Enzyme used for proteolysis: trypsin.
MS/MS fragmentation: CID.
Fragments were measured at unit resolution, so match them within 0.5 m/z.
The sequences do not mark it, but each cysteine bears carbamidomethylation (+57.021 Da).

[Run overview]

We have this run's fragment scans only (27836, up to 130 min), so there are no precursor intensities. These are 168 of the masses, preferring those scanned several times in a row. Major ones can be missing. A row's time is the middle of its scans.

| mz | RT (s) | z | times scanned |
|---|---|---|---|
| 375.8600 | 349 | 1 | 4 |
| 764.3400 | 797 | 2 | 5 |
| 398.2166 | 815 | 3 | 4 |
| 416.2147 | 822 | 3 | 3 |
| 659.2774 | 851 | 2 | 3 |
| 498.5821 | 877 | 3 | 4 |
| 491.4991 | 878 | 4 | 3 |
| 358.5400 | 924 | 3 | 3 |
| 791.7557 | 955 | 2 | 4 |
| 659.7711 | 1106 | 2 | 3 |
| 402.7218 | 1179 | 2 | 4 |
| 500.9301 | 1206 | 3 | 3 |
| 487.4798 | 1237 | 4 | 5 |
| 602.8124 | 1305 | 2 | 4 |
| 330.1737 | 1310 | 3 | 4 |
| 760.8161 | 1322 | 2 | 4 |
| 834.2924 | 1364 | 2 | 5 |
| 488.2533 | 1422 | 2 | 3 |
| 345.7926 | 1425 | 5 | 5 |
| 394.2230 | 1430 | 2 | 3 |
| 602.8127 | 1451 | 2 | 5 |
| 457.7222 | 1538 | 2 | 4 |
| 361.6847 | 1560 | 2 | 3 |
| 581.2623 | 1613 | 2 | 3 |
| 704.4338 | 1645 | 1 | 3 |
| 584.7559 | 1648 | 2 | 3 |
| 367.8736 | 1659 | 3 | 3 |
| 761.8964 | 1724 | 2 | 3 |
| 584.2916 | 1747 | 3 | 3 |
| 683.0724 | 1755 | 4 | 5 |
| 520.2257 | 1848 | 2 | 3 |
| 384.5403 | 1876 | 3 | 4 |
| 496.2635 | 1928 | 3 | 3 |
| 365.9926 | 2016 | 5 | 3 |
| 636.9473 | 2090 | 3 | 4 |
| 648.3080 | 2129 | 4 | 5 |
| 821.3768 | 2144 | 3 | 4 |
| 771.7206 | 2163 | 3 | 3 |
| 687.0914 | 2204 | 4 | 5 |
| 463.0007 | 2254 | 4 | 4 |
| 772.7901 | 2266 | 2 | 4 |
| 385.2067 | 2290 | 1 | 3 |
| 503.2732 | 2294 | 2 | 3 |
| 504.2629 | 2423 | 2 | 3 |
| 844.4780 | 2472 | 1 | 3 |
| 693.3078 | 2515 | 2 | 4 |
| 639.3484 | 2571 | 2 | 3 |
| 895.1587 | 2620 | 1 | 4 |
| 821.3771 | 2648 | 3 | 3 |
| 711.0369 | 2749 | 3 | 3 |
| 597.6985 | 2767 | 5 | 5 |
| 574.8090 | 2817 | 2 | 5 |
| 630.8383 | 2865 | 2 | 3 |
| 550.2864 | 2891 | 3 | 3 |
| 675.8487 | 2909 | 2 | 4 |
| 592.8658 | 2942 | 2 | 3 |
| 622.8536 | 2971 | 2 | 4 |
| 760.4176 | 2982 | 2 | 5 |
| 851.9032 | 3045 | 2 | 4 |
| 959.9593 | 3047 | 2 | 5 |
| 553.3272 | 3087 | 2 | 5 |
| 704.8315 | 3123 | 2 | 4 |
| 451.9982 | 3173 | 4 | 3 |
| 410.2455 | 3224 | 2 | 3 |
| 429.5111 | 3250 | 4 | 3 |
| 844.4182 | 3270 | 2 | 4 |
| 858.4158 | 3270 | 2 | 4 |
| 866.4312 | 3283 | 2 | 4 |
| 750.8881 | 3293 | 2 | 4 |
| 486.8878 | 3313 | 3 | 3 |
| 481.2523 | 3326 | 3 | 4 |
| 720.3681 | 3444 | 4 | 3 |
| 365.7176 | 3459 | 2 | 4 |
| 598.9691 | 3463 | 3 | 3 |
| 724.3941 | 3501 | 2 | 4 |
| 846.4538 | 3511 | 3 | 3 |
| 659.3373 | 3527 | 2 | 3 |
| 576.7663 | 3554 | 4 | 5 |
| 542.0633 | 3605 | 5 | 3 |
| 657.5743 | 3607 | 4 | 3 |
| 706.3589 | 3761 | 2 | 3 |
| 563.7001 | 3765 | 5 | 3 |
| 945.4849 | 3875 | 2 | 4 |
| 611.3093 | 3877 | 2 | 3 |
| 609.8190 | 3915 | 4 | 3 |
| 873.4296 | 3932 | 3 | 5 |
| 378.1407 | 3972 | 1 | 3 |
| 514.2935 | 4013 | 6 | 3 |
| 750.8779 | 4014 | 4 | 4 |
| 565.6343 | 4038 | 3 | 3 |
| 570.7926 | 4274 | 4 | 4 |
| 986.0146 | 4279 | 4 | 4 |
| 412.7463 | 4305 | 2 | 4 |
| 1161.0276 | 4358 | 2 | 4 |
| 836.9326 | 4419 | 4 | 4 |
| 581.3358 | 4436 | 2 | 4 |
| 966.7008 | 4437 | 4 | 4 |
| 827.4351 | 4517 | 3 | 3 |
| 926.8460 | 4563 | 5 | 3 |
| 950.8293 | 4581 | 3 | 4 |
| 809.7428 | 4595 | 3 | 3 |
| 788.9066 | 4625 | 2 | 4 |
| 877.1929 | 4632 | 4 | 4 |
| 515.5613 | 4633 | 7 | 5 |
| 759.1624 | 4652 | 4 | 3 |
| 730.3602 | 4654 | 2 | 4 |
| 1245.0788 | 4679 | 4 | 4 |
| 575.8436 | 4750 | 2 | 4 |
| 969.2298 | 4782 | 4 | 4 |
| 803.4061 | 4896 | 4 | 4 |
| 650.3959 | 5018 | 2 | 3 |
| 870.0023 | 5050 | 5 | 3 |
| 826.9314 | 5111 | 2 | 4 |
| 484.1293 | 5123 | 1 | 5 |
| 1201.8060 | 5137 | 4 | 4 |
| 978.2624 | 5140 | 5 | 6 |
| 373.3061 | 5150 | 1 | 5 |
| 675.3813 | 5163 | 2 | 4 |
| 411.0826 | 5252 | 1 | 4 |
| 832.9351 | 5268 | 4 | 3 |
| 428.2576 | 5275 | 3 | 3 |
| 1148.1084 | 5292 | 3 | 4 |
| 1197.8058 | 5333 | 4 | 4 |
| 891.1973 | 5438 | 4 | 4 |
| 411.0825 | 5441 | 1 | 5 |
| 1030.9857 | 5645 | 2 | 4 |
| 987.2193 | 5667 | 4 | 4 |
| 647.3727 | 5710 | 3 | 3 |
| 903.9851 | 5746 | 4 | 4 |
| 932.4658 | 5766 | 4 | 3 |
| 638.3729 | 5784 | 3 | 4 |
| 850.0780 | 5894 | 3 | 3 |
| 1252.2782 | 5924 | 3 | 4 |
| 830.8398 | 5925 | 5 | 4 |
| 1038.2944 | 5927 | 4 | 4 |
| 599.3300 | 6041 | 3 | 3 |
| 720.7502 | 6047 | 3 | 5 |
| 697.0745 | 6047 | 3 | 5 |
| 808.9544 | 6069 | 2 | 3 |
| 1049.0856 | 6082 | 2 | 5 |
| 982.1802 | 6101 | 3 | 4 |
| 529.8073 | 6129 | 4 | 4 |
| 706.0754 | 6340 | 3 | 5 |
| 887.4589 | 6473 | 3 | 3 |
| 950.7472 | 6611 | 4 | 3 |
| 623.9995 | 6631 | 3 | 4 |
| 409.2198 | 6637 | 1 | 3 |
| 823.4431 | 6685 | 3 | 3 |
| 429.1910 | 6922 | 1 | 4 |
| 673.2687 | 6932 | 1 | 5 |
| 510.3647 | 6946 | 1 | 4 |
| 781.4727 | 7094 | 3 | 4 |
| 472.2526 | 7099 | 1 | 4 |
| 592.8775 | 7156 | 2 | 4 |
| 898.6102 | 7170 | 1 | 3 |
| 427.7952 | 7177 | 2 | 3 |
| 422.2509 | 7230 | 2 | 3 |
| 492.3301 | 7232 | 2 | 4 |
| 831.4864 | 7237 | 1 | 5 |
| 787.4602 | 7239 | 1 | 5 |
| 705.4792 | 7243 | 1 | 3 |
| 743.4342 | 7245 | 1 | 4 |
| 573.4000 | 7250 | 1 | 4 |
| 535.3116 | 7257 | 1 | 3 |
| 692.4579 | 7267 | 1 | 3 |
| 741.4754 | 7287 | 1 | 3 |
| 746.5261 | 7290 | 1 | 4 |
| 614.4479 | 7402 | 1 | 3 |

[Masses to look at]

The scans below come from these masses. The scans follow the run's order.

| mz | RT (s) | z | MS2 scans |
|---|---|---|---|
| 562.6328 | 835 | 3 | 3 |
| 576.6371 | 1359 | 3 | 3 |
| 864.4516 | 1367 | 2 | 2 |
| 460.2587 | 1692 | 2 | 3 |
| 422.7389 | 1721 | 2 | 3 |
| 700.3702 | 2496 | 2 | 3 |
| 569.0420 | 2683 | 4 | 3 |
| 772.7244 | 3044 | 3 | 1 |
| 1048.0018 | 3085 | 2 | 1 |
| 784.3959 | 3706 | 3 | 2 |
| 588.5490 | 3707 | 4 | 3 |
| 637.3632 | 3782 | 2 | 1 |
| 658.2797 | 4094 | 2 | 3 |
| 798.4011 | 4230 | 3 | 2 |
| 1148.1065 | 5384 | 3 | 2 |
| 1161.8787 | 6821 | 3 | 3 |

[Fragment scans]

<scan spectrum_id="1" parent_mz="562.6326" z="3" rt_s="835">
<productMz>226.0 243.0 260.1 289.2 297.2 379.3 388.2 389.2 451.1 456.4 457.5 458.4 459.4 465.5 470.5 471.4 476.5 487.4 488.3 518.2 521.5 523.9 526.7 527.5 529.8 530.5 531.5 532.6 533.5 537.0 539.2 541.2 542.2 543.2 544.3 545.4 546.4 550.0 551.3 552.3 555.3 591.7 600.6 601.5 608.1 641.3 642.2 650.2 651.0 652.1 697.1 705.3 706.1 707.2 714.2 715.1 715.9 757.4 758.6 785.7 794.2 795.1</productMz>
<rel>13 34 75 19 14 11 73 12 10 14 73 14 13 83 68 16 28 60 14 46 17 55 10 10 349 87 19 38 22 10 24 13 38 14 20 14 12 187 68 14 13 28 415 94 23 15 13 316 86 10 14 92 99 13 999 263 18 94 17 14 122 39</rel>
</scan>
Candidate: VCQVTGKRPVTGNNR
Conf.: very high
Fragment ions: y13++ at 714.2 | y11++ at 600.6 | y14+++ at 529.8 | y12++ at 650.2 | y10++ at 550.0 | y14++ at 794.2 | y7 at 757.4 | y13-H2O++ or y13-NH3++ at 705.3 | b8++ at 465.5 | b2 at 260.1 | b3 at 388.2 | y8++ at 457.5 | b4 at 487.4 | y5-NH3 at 544.3 | y7 iso1 at 758.6 | b4 iso1 at 488.3 | b3 iso1 at 389.2

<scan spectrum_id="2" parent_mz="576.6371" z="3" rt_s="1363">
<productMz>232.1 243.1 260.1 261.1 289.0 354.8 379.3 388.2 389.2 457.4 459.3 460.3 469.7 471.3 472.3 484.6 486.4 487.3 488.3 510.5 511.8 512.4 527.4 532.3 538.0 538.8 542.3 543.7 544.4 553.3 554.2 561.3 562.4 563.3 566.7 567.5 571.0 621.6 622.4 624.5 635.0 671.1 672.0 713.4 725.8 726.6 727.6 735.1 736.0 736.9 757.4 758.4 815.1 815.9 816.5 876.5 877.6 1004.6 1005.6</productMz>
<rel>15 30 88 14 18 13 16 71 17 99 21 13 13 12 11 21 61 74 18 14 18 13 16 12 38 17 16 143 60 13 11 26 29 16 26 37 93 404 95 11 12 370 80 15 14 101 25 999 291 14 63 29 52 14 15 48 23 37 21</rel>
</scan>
Relative to scan 1, the neutral mass is about 42.01 Da heavier. Recurring here: that scan's b2, b3, b4, y7 and y8++. Shifted by that mass, divided by the ion's charge: scan 1's b8++ to 486.4, y11++ to 621.6, y12++ to 671.1, y13++ to 735.1, y14++ to 815.1.
Candidate: VCQVTGK[+42.0106]RPVTGNNR
Conf.: very high
Fragment ions: y13++ at 735.1 | y11++ at 621.6 | y12++ at 671.1 | y14+++ at 543.7 | y8++ at 457.4 | b2 at 260.1 | b4 at 487.3 | b3 at 388.2 | y7 at 757.4 | b8++ at 486.4 | y14++ at 815.1 | y7 iso1 at 758.4 | y5 at 561.3 | a4 at 459.3 | b4 iso1 at 488.3 | b3 iso1 at 389.2

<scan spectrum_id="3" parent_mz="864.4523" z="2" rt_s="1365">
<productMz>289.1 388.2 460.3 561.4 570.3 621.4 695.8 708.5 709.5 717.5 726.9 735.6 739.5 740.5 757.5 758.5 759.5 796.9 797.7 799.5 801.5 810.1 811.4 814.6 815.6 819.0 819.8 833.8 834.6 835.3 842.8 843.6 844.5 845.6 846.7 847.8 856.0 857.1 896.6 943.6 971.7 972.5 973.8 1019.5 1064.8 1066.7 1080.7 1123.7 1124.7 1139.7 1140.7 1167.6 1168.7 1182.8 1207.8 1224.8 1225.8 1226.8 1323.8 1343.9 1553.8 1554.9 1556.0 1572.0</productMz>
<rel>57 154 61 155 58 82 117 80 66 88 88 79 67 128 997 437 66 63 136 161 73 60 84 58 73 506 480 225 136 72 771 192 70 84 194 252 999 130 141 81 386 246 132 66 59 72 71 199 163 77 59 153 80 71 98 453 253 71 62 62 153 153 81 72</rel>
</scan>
The same neutral mass as scan 2, at another charge and at about the same time. The peaks in common include scan 2's b3, y5, y7 and y11++.
Candidate: VCQVTGK[+42.0106]RPVTGNNR
Conf.: very high
Fragment ions: y7 at 757.5 | y7 iso1 at 758.5 | b8 at 971.7 | b8 iso1 at 972.5 | y10-NH3 at 1123.7 | y10-NH3 iso1 at 1124.7 | y5 at 561.4 | b3 at 388.2 | b10 at 1167.6 | b14 at 1553.8 | b14 iso1 at 1554.9 | y8-NH3 at 896.6 | y7-NH3 at 740.5 | y11++ at 621.4 | a8 at 943.6 | b10 iso1 at 1168.7 | a10 at 1139.7 | b7 at 815.6 | y9-NH3 at 1066.7 | y7-H2O at 739.5 | y12-NH3 at 1323.8 | y4 at 460.3 | b5-H2O at 570.3

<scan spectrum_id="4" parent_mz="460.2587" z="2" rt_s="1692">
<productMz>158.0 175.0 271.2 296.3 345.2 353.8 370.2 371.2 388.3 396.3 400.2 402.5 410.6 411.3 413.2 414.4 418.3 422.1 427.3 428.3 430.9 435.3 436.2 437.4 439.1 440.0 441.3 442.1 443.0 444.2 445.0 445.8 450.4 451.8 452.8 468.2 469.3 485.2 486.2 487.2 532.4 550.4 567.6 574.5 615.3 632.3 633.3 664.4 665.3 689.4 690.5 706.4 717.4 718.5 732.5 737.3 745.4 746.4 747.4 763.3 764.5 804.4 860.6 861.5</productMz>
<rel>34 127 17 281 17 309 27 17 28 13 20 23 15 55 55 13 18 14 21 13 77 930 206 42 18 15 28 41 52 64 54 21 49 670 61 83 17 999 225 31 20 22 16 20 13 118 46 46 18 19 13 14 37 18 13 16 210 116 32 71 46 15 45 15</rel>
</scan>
Candidate: RVNDLFR
Conf.: moderate
Alternative assignments: RVNDFLR (very low)
Fragment ions under the best match: b4 at 485.2 | y3 at 435.3 | b4 iso1 at 486.2 | b6 at 745.4 | y3 iso1 at 436.2 | y1 at 175.0 | b4-NH3 at 468.2 | y5 at 664.4 | a6 at 717.4 | y1-NH3 at 158.0 | b3 at 370.2 | y4 at 550.4 | y4-H2O at 532.4 | y5 iso1 at 665.3 | b4-NH3 iso1 at 469.3

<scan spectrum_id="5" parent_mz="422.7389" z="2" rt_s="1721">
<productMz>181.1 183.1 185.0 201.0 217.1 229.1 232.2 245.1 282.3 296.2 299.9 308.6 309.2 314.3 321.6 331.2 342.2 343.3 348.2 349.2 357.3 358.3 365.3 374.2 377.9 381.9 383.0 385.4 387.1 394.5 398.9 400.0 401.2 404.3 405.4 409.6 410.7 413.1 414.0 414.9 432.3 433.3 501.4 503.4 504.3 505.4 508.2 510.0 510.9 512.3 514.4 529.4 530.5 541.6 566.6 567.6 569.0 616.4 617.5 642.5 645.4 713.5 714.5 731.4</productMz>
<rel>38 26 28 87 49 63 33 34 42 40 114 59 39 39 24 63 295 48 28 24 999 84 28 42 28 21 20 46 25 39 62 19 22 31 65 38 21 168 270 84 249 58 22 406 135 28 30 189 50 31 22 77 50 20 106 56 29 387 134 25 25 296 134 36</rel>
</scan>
Candidate: MPIATVGR
Conf.: very high
Fragment ions: y7++ at 357.3 | y5 at 503.4 | y6 at 616.4 | y7 at 713.5 | b3 at 342.2 | precursor-H2O++ at 414.0 | y4 at 432.3 | y5 iso1 at 504.3 | y6 iso1 at 617.5 | y7 iso1 at 714.5 | y6-H2O++ at 299.9 | a2 at 201.0 | b2 at 229.1 | y3 at 331.2 | y4 iso1 at 433.3 | y2 at 232.2

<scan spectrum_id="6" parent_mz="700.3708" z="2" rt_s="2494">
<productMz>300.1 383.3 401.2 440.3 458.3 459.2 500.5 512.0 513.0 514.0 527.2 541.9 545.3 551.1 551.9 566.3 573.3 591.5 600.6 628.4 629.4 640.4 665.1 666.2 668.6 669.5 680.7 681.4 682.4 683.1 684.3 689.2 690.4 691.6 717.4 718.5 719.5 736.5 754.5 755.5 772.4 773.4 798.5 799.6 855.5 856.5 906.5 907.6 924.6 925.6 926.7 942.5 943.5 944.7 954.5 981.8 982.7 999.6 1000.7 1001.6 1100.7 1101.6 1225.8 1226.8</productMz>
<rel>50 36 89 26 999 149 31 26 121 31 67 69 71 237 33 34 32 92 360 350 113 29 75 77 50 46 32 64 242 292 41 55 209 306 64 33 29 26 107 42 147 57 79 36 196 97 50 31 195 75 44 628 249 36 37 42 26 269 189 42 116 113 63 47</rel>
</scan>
Candidate: AEVTGSGK[+42.0106]K[+42.0106]PWR
Conf.: high
Fragment ions: y3 or b5 at 458.3 | y7 at 942.5 | y10++ at 600.6 | y4 at 628.4 | precursor-H2O++ at 691.6 | y8 at 999.6 | y7 iso1 at 943.5 | y9++ at 551.1 | y6 at 855.5 | y7-H2O or b9-H2O at 924.6 | y8 iso1 at 1000.7 | b8 at 772.4 | y9 at 1100.7 | y4 iso1 at 629.4 | b8-H2O at 754.5 | y6 iso1 at 856.5 | y10-H2O++ at 591.5 | b4 at 401.2 | y5 at 798.5 | b6 at 545.3 | b6-H2O at 527.2 | b11 at 1225.8 | b8 iso1 at 773.4 | b3 at 300.1 | b11 iso1 at 1226.8 | y5 iso1 at 799.6 | b4-H2O at 383.3 | y8++ at 500.5

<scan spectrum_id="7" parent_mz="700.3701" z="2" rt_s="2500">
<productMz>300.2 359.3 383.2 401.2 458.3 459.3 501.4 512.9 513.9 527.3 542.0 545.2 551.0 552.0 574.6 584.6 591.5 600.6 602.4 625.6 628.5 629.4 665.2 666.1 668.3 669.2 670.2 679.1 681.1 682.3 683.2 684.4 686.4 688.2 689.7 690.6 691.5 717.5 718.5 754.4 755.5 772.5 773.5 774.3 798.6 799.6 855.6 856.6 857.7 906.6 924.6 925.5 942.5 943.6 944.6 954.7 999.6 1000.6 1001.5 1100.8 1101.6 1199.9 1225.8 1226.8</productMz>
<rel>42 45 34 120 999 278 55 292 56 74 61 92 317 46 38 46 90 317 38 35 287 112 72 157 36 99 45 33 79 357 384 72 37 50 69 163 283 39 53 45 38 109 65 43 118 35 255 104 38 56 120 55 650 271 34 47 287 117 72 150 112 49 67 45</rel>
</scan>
The same precursor as scan 6 and at about the same time. Shared peaks include scan 6's y4, y5, y6, y7, y8, y9, y9++ and y10++.
Candidate: AEVTGSGK[+42.0106]K[+42.0106]PWR
Conf.: high
Fragment ions: y3 or b5 at 458.3 | y7 at 942.5 | y10++ at 600.6 | y9++ at 551.0 | y4 at 628.5 | y8 at 999.6 | precursor-H2O++ at 691.5 | y7 iso1 at 943.6 | y6 at 855.6 | y9 at 1100.8 | b9-H2O or y7-H2O at 924.6 | b4 at 401.2 | y5 at 798.6 | y8 iso1 at 1000.6 | y4 iso1 at 629.4 | y9 iso1 at 1101.6 | b8 at 772.5 | y6 iso1 at 856.6 | b6 at 545.2 | y10-H2O++ at 591.5 | b6-H2O at 527.3 | b11 at 1225.8 | b8 iso1 at 773.5 | y10 at 1199.9 | b11 iso1 at 1226.8 | b8-H2O at 754.4 | b3 at 300.2 | b7 at 602.4 | y5 iso1 at 799.6 | b4-H2O at 383.2

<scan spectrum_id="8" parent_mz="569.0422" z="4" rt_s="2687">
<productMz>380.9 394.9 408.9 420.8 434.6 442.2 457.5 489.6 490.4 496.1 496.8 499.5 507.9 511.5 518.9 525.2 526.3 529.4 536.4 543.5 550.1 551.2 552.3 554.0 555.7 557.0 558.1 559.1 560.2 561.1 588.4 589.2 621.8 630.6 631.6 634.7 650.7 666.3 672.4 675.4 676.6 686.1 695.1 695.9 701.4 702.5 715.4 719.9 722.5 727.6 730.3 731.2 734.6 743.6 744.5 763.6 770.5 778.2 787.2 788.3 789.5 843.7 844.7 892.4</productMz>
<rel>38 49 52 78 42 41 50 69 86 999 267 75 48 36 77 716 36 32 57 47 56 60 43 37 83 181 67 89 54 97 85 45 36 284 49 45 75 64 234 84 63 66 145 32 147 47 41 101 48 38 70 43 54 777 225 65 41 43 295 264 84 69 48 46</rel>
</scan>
Candidate: MKNDVISPEFDENGRPLRR
Conf.: very high
Fragment ions: y12+++ at 496.1 | y12++ at 743.6 | y13+++ at 525.2 | y13++ at 787.2 | y10++ at 630.6 | y17+++ at 672.4 | y9++ at 557.0 | b6 at 701.4 | y11++ at 695.1 | b5 at 588.4 | b6 iso1 at 702.5

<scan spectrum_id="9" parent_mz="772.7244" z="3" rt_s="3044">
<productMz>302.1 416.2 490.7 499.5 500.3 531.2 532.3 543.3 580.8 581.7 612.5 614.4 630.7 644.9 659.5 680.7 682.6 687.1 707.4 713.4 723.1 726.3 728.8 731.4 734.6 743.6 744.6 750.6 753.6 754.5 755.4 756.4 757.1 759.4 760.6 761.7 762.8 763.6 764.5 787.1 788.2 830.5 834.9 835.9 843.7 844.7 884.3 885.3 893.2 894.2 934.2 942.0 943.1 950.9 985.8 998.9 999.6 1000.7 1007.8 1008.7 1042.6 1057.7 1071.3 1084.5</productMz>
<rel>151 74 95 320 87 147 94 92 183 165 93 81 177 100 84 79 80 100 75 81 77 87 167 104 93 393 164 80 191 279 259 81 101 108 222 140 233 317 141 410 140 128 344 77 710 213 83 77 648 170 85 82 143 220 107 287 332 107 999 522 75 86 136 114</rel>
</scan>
Candidate: MK[+42.0106]NDVISPEFDENGRPLRR with an M+1 precursor
Conf.: moderate
Alternative assignments: MK[+42.0106]N[+0.9840]DVISPEFDENGRPLRR (very low); MK[+42.0106]NDVISPEFDEN[+0.9840]GRPLRR (very low)
Fragment ions under the best match: y17++ at 1007.8 | y14++ at 843.7 | y15++ at 893.2 | y13++ at 787.1 | y12++ or b6 at 743.6 | y8++ at 499.5 | y6 at 754.5 | y16++ at 950.9 | y10++ at 630.7 | b2 at 302.1 | b4 at 531.2 | b18++ at 1071.3 | b7 at 830.5 | y5-NH3 at 680.7 | b3 at 416.2

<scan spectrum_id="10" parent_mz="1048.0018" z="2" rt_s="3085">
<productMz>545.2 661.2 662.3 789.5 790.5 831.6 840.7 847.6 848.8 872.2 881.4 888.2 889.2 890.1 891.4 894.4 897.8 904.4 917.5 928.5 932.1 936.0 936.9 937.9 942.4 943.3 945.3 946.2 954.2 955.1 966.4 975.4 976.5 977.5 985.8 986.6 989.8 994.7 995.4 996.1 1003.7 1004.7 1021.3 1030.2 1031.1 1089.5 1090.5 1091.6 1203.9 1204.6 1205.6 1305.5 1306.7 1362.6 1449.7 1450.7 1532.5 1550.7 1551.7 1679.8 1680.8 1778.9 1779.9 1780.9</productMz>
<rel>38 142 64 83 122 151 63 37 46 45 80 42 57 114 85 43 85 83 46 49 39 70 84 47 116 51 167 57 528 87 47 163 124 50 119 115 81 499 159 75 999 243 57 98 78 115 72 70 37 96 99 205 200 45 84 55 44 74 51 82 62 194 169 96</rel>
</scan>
Candidate: IVSEFGRDANDTGSTEVQVA
Conf.: very high
Fragment ions: b19++ at 1003.7 | b18++ at 954.2 | b19-H2O++ at 994.7 | b12 at 1305.5 | b17 at 1778.9 | b17 iso1 at 1779.9 | b9 at 975.4 | b9 iso1 at 976.5 | y8 at 790.5 | y18++ at 942.4 | b10 at 1089.5 | b11 at 1204.6 | y9 at 891.4 | b14 at 1449.7 | b8 at 904.4 | b7 at 789.5 | b16 at 1679.8 | b15 at 1550.7 | b10 iso1 at 1090.5 | b16 iso1 at 1680.8 | b14 iso1 at 1450.7 | b15 iso1 at 1551.7 | b13 at 1362.6 | y5 at 545.2

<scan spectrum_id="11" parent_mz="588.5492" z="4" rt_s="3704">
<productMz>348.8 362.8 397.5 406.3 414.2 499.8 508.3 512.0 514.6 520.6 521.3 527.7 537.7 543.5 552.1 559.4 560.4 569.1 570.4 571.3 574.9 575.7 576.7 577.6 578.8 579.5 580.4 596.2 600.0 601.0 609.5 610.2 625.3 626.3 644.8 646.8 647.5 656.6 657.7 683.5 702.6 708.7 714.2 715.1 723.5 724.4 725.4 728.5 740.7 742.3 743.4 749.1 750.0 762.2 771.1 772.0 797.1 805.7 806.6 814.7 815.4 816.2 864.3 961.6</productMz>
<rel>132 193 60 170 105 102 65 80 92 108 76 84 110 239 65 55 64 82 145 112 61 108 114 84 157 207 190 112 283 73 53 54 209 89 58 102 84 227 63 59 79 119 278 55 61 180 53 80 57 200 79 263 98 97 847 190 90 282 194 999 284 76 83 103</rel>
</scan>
Candidate: KPGMPNVSNDLSQKLYATMEK
Conf.: very high
Fragment ions: y14++ at 814.7 | y13++ at 771.1 | y10++ at 600.0 | b14++ at 749.1 | y11++ at 656.6 | b6 at 625.3 | y6 at 742.3 | b7++ at 362.8 | b7 at 724.4 | b8++ at 406.3 | b10++ at 520.6 | b4 at 414.2 | b6 iso1 at 626.3 | y15++ at 864.3 | y6 iso1 at 743.4 | y4 at 508.3 | b7 iso1 at 725.4

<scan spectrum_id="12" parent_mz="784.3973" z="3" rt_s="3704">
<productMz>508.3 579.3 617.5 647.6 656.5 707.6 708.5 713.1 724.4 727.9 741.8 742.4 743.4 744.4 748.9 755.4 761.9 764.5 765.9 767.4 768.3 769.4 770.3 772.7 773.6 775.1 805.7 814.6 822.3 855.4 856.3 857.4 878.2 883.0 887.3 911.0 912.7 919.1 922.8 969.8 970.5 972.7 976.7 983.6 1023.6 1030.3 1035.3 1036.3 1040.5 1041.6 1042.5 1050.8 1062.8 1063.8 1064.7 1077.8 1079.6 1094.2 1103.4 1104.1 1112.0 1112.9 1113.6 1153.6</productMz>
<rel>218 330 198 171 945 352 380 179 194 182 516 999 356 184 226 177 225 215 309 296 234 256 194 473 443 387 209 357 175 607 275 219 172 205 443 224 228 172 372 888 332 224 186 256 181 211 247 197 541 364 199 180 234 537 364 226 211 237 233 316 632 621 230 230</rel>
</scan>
Same neutral mass as scan 11, at another charge and at about the same time. Shared peaks include scan 11's b7, b14++, y4, y6, y11++ and y14++.
Candidate: KPGMPNVSNDLSQKLYATMEK
Conf.: very high
Fragment ions: y6 at 742.4 | y11++ at 656.5 | y17++ at 969.8 | y20++ at 1112.0 | y7 at 855.4 | b10 at 1040.5 | y19++ at 1063.8 | b16++ at 887.3 | b17++ at 922.8 | b10 iso1 at 1041.6 | y14++ at 814.6 | y6 iso1 at 743.4 | y5 at 579.3 | y7 iso1 at 856.3 | y8 at 983.6 | y18++ at 1035.3 | b20++ or y20-H2O++ at 1103.4 | b11 at 1153.6 | b14++ at 748.9 | y4 at 508.3 | b7 at 724.4

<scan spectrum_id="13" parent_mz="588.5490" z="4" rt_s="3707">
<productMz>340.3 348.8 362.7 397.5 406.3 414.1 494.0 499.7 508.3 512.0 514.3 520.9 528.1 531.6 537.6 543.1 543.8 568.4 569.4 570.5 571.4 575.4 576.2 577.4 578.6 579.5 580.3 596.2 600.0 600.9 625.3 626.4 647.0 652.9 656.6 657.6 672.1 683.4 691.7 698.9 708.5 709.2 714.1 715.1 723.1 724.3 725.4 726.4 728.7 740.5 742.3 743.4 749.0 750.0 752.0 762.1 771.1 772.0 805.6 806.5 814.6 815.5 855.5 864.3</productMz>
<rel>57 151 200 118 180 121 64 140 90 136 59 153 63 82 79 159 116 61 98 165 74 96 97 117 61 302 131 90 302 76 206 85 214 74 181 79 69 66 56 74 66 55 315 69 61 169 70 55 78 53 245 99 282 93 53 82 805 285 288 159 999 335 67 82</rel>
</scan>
The same precursor as scan 11 and at about the same time. The peaks in common include that scan's b10++, b14++, y4, y6, y10++, y11++, y13++ and y14++.
Candidate: KPGMPNVSNDLSQKLYATMEK
Conf.: very high
Fragment ions: y14++ at 814.6 | y13++ at 771.1 | y12++ at 714.1 | y10++ at 600.0 | b15++ or y14-H2O++ at 805.6 | b14++ at 749.0 | y6 at 742.3 | b6 at 625.3 | y11++ at 656.6 | b8++ at 406.3 | b7 at 724.3 | b10++ at 520.9 | b4 at 414.1 | b11++ at 577.4 | y6 iso1 at 743.4 | y4 at 508.3 | b6 iso1 at 626.4 | b7 iso1 at 725.4

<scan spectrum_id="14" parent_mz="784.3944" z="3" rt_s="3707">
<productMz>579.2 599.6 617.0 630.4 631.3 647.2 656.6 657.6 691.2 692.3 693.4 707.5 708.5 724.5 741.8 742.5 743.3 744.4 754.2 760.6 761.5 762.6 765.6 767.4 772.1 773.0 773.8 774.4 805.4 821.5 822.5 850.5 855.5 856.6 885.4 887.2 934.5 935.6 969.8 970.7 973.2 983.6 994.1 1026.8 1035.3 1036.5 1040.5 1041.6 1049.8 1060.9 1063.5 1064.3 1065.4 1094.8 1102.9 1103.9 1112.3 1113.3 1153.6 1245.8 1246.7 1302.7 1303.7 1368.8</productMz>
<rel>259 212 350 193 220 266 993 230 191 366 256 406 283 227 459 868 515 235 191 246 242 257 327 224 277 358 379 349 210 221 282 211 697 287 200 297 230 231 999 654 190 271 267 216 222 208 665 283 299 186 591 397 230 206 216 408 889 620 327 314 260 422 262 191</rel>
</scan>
Same neutral mass as scan 13, in a different charge state and at about the same time. Shared peaks include scan 13's b7, y6 and y11++.
Candidate: KPGMPNVSNDLSQKLYATMEK
Conf.: very high
Fragment ions: y17++ at 969.8 | y11++ at 656.6 | y20++ at 1112.3 | y6 at 742.5 | y7 at 855.5 | b10 at 1040.5 | y19++ at 1063.5 | y6 iso1 at 743.3 | y20+++ at 741.8 | b11 at 1153.6 | b16++ at 887.2 | y7 iso1 at 856.6 | b10 iso1 at 1041.6 | y8 at 983.6 | y5 at 579.2 | b7 at 724.5 | y18++ at 1035.3 | b15++ or y14-H2O++ at 805.4 | b13 at 1368.8 | b18++ at 973.2

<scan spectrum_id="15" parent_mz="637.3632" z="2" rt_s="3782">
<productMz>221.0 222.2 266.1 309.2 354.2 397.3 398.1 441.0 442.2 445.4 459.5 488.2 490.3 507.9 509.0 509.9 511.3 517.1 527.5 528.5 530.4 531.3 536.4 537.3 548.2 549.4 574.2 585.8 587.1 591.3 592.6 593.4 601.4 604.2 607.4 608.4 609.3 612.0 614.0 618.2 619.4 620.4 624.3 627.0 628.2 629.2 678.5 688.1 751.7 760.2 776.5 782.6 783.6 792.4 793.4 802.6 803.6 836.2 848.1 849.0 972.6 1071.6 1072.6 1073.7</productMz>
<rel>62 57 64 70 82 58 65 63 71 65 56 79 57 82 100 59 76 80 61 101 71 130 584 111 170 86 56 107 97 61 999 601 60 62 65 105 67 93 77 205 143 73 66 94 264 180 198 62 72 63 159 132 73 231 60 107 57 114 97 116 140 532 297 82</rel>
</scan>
Candidate: AMVSKGDLGLVIA
Conf.: high
Fragment ions: y11++ or b11++ at 536.4 | y11 or b11 at 1071.6 | y10 or b10 at 972.6 | b8 at 802.6 | b5 at 517.1 | y4-H2O at 397.3 | b8 iso1 at 803.6

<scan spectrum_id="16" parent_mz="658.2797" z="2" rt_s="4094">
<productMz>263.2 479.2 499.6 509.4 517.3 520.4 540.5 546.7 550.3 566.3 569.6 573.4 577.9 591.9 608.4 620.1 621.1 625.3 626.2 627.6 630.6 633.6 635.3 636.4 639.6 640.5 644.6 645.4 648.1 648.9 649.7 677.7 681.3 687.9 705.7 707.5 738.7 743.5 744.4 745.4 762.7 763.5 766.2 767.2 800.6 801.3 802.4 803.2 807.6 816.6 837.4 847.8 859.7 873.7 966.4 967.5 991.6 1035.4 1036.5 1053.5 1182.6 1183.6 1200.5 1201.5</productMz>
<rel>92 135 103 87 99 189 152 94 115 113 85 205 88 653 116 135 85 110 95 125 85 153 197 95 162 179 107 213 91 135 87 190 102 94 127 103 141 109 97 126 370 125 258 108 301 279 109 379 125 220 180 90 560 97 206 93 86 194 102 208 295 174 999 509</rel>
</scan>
Candidate: FVDSGEMAESFP
Conf.: very high
Fragment ions: b11 at 1200.5 | b11 iso1 at 1201.5 | b11-H2O at 1182.6 | b10 at 1053.5 | b9 at 966.4 | b6 at 635.3 | b10-H2O at 1035.4 | b8 at 837.4 | b11-H2O iso1 at 1183.6 | y4 at 479.2 | y5 at 550.3 | y6 at 681.3 | b10-H2O iso1 at 1036.5 | b6 iso1 at 636.4 | b9 iso1 at 967.5 | y2 at 263.2

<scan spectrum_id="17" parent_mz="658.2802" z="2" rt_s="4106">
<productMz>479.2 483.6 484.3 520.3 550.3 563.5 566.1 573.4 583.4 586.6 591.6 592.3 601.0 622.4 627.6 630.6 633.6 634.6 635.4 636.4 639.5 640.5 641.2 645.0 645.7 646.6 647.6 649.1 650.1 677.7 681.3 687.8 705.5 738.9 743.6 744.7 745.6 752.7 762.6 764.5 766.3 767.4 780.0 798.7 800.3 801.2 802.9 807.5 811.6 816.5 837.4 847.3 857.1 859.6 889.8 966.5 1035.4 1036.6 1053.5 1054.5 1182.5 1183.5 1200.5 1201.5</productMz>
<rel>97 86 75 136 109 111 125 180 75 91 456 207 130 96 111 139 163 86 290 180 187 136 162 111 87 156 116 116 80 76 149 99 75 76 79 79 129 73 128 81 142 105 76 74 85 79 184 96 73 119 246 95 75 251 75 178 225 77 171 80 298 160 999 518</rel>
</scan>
The same precursor as scan 16 and at about the same time. Recurring here: scan 16's b6, b8, b9, b10, b11, y4, y5 and y6.
Candidate: FVDSGEMAESFP
Conf.: very high
Fragment ions: b11 at 1200.5 | b11 iso1 at 1201.5 | b11-H2O at 1182.5 | b6 at 635.4 | b8 at 837.4 | b10-H2O at 1035.4 | b9 at 966.5 | b10 at 1053.5 | b11-H2O iso1 at 1183.5 | y6 at 681.3 | b7 at 766.3 | y5 at 550.3 | y4 at 479.2 | b10 iso1 at 1054.5 | b10-H2O iso1 at 1036.6

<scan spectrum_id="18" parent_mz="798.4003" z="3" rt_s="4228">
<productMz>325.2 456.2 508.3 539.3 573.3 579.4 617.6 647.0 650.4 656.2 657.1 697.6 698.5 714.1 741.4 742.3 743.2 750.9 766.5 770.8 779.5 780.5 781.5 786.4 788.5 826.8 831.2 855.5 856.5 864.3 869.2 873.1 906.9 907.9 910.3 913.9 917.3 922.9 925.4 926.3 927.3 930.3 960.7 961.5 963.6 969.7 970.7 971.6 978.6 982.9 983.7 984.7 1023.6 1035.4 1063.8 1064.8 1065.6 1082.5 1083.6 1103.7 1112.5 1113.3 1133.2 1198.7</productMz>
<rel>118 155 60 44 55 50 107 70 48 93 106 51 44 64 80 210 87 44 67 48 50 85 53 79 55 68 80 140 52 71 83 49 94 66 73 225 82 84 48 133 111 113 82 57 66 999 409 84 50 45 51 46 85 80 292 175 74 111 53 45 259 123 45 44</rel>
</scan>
Relative to scan 12, this peptide measures about 42.01 Da heavier. The peaks in common include scan 12's y6, y11++, y17++, y19++ and y20++. Moved by the same mass: that scan's b7 to 766.5, b10 to 1082.5.
Candidate: K[+42.0106]PGMPNVSNDLSQKLYATMEK
Conf.: high
Fragment ions: y17++ at 969.7 | y19++ at 1063.8 | y20++ at 1112.5 | y6 at 742.3 | b4 at 456.2 | y7 or y15-NH3++ at 855.5 | b3 at 325.2 | b10 at 1082.5 | y11++ at 656.2 | y6 iso1 at 743.2 | b7 at 766.5 | b10 iso1 at 1083.6 | y13++ at 770.8 | y10 at 1198.7

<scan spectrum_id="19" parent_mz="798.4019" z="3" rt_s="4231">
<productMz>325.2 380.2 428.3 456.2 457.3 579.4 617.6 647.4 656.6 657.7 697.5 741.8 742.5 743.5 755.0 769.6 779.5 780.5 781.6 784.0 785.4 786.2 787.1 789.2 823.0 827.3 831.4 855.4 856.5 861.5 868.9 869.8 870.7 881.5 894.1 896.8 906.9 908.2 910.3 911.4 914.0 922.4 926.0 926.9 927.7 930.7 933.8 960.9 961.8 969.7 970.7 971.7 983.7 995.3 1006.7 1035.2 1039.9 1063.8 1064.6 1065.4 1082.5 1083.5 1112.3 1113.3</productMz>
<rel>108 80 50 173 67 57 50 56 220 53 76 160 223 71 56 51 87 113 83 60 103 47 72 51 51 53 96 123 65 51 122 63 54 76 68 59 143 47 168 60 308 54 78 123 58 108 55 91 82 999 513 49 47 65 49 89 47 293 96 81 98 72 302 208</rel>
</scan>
Same precursor as scan 18 and at about the same time. Recurring here: scan 18's b3, b4, b10, y6, y11++, y17++, y19++ and y20++.
Candidate: K[+42.0106]PGMPNVSNDLSQKLYATMEK
Conf.: high
Fragment ions: y17++ at 969.7 | y20++ at 1112.3 | y19++ at 1063.8 | y6 at 742.5 | y11++ at 656.6 | b4 at 456.2 | y20+++ at 741.8 | y7 at 855.4 | b3 at 325.2 | b10 at 1082.5 | y18++ at 1035.2 | b10 iso1 at 1083.5 | y6 iso1 at 743.5 | b4 iso1 at 457.3 | y7 iso1 at 856.5 | y5 at 579.4

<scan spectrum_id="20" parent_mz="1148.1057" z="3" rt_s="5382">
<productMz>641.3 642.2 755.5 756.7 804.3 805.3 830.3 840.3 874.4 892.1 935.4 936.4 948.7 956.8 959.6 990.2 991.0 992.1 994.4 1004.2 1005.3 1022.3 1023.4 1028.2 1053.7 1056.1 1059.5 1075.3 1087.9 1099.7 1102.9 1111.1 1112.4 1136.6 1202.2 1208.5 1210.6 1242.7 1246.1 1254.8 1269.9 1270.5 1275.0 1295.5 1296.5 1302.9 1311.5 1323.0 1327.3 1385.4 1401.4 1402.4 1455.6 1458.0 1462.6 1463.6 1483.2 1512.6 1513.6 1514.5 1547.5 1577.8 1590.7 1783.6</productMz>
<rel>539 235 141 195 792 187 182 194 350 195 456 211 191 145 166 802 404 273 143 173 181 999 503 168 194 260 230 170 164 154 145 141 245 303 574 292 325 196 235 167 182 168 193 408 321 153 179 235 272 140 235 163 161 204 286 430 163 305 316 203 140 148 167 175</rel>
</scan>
Candidate: CACQGK[+42.0106]DPNTCGASFSFGCSWSM[+15.9949]YFNGCK
Conf.: high
Fragment ions: y8 at 1022.3 | b21-H2O++ at 1202.2 | y8 iso1 at 1023.4 | y7 at 935.4 | y10 at 1295.5 | y10 iso1 at 1296.5 | y12 iso1 at 1513.6 | y12 at 1512.6 | y9 at 1208.5 | b13 at 1462.6 | y7 iso1 at 936.4 | y21++ at 1242.7 | y13++ at 830.3 | y8-NH3 at 1005.3 | b16 at 1783.6 | b22++ at 1254.8 | b25++ at 1483.2 | y11 at 1455.6 | b18++ at 994.4

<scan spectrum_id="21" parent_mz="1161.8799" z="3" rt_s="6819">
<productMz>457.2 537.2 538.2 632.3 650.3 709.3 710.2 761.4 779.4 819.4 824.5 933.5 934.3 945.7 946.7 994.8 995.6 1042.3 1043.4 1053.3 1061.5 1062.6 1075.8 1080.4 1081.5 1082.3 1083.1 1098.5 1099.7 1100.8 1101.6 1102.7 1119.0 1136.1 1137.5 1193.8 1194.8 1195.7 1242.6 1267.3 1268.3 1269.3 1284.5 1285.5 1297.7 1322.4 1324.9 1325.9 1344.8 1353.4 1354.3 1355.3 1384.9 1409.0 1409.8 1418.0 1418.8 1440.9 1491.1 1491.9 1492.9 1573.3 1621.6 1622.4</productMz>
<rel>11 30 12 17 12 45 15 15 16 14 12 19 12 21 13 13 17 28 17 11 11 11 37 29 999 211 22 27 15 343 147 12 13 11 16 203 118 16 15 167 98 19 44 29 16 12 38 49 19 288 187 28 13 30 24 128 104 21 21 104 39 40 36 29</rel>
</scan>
Candidate: ELPYFEGDFWPNVLEESIKELEQEEEER
Conf.: very high
Fragment ions: y26+++ at 1081.5 | y18++ at 1100.8 | y22++ at 1353.4 | y19++ at 1193.8 | y20++ at 1267.3 | y23++ at 1418.0 | b10 at 1284.5 | y26++ at 1621.6 | b9-H2O at 1080.4 | b10 iso1 at 1285.5 | b9 at 1098.5 | y24++ at 1491.1

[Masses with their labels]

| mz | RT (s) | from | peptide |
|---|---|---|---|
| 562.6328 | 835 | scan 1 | VCQVTGKRPVTGNNR |
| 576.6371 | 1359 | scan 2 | VCQVTGK[+42.0106]RPVTGNNR |
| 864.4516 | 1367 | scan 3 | VCQVTGK[+42.0106]RPVTGNNR |
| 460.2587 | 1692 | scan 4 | RVNDLFR (uncertain) |
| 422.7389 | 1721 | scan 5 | MPIATVGR |
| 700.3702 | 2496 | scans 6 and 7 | AEVTGSGK[+42.0106]K[+42.0106]PWR |
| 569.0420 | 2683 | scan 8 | MKNDVISPEFDENGRPLRR |
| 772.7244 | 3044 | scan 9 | MK[+42.0106]NDVISPEFDENGRPLRR with an M+1 precursor (uncertain) |
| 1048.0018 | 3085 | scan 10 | IVSEFGRDANDTGSTEVQVA |
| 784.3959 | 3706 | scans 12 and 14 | KPGMPNVSNDLSQKLYATMEK |
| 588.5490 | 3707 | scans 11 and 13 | KPGMPNVSNDLSQKLYATMEK |
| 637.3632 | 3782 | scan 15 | AMVSKGDLGLVIA |
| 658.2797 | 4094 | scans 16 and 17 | FVDSGEMAESFP |
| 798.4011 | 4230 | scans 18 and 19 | K[+42.0106]PGMPNVSNDLSQKLYATMEK |
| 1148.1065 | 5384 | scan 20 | CACQGK[+42.0106]DPNTCGASFSFGCSWSM[+15.9949]YFNGCK |
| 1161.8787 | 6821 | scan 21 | ELPYFEGDFWPNVLEESIKELEQEEEER |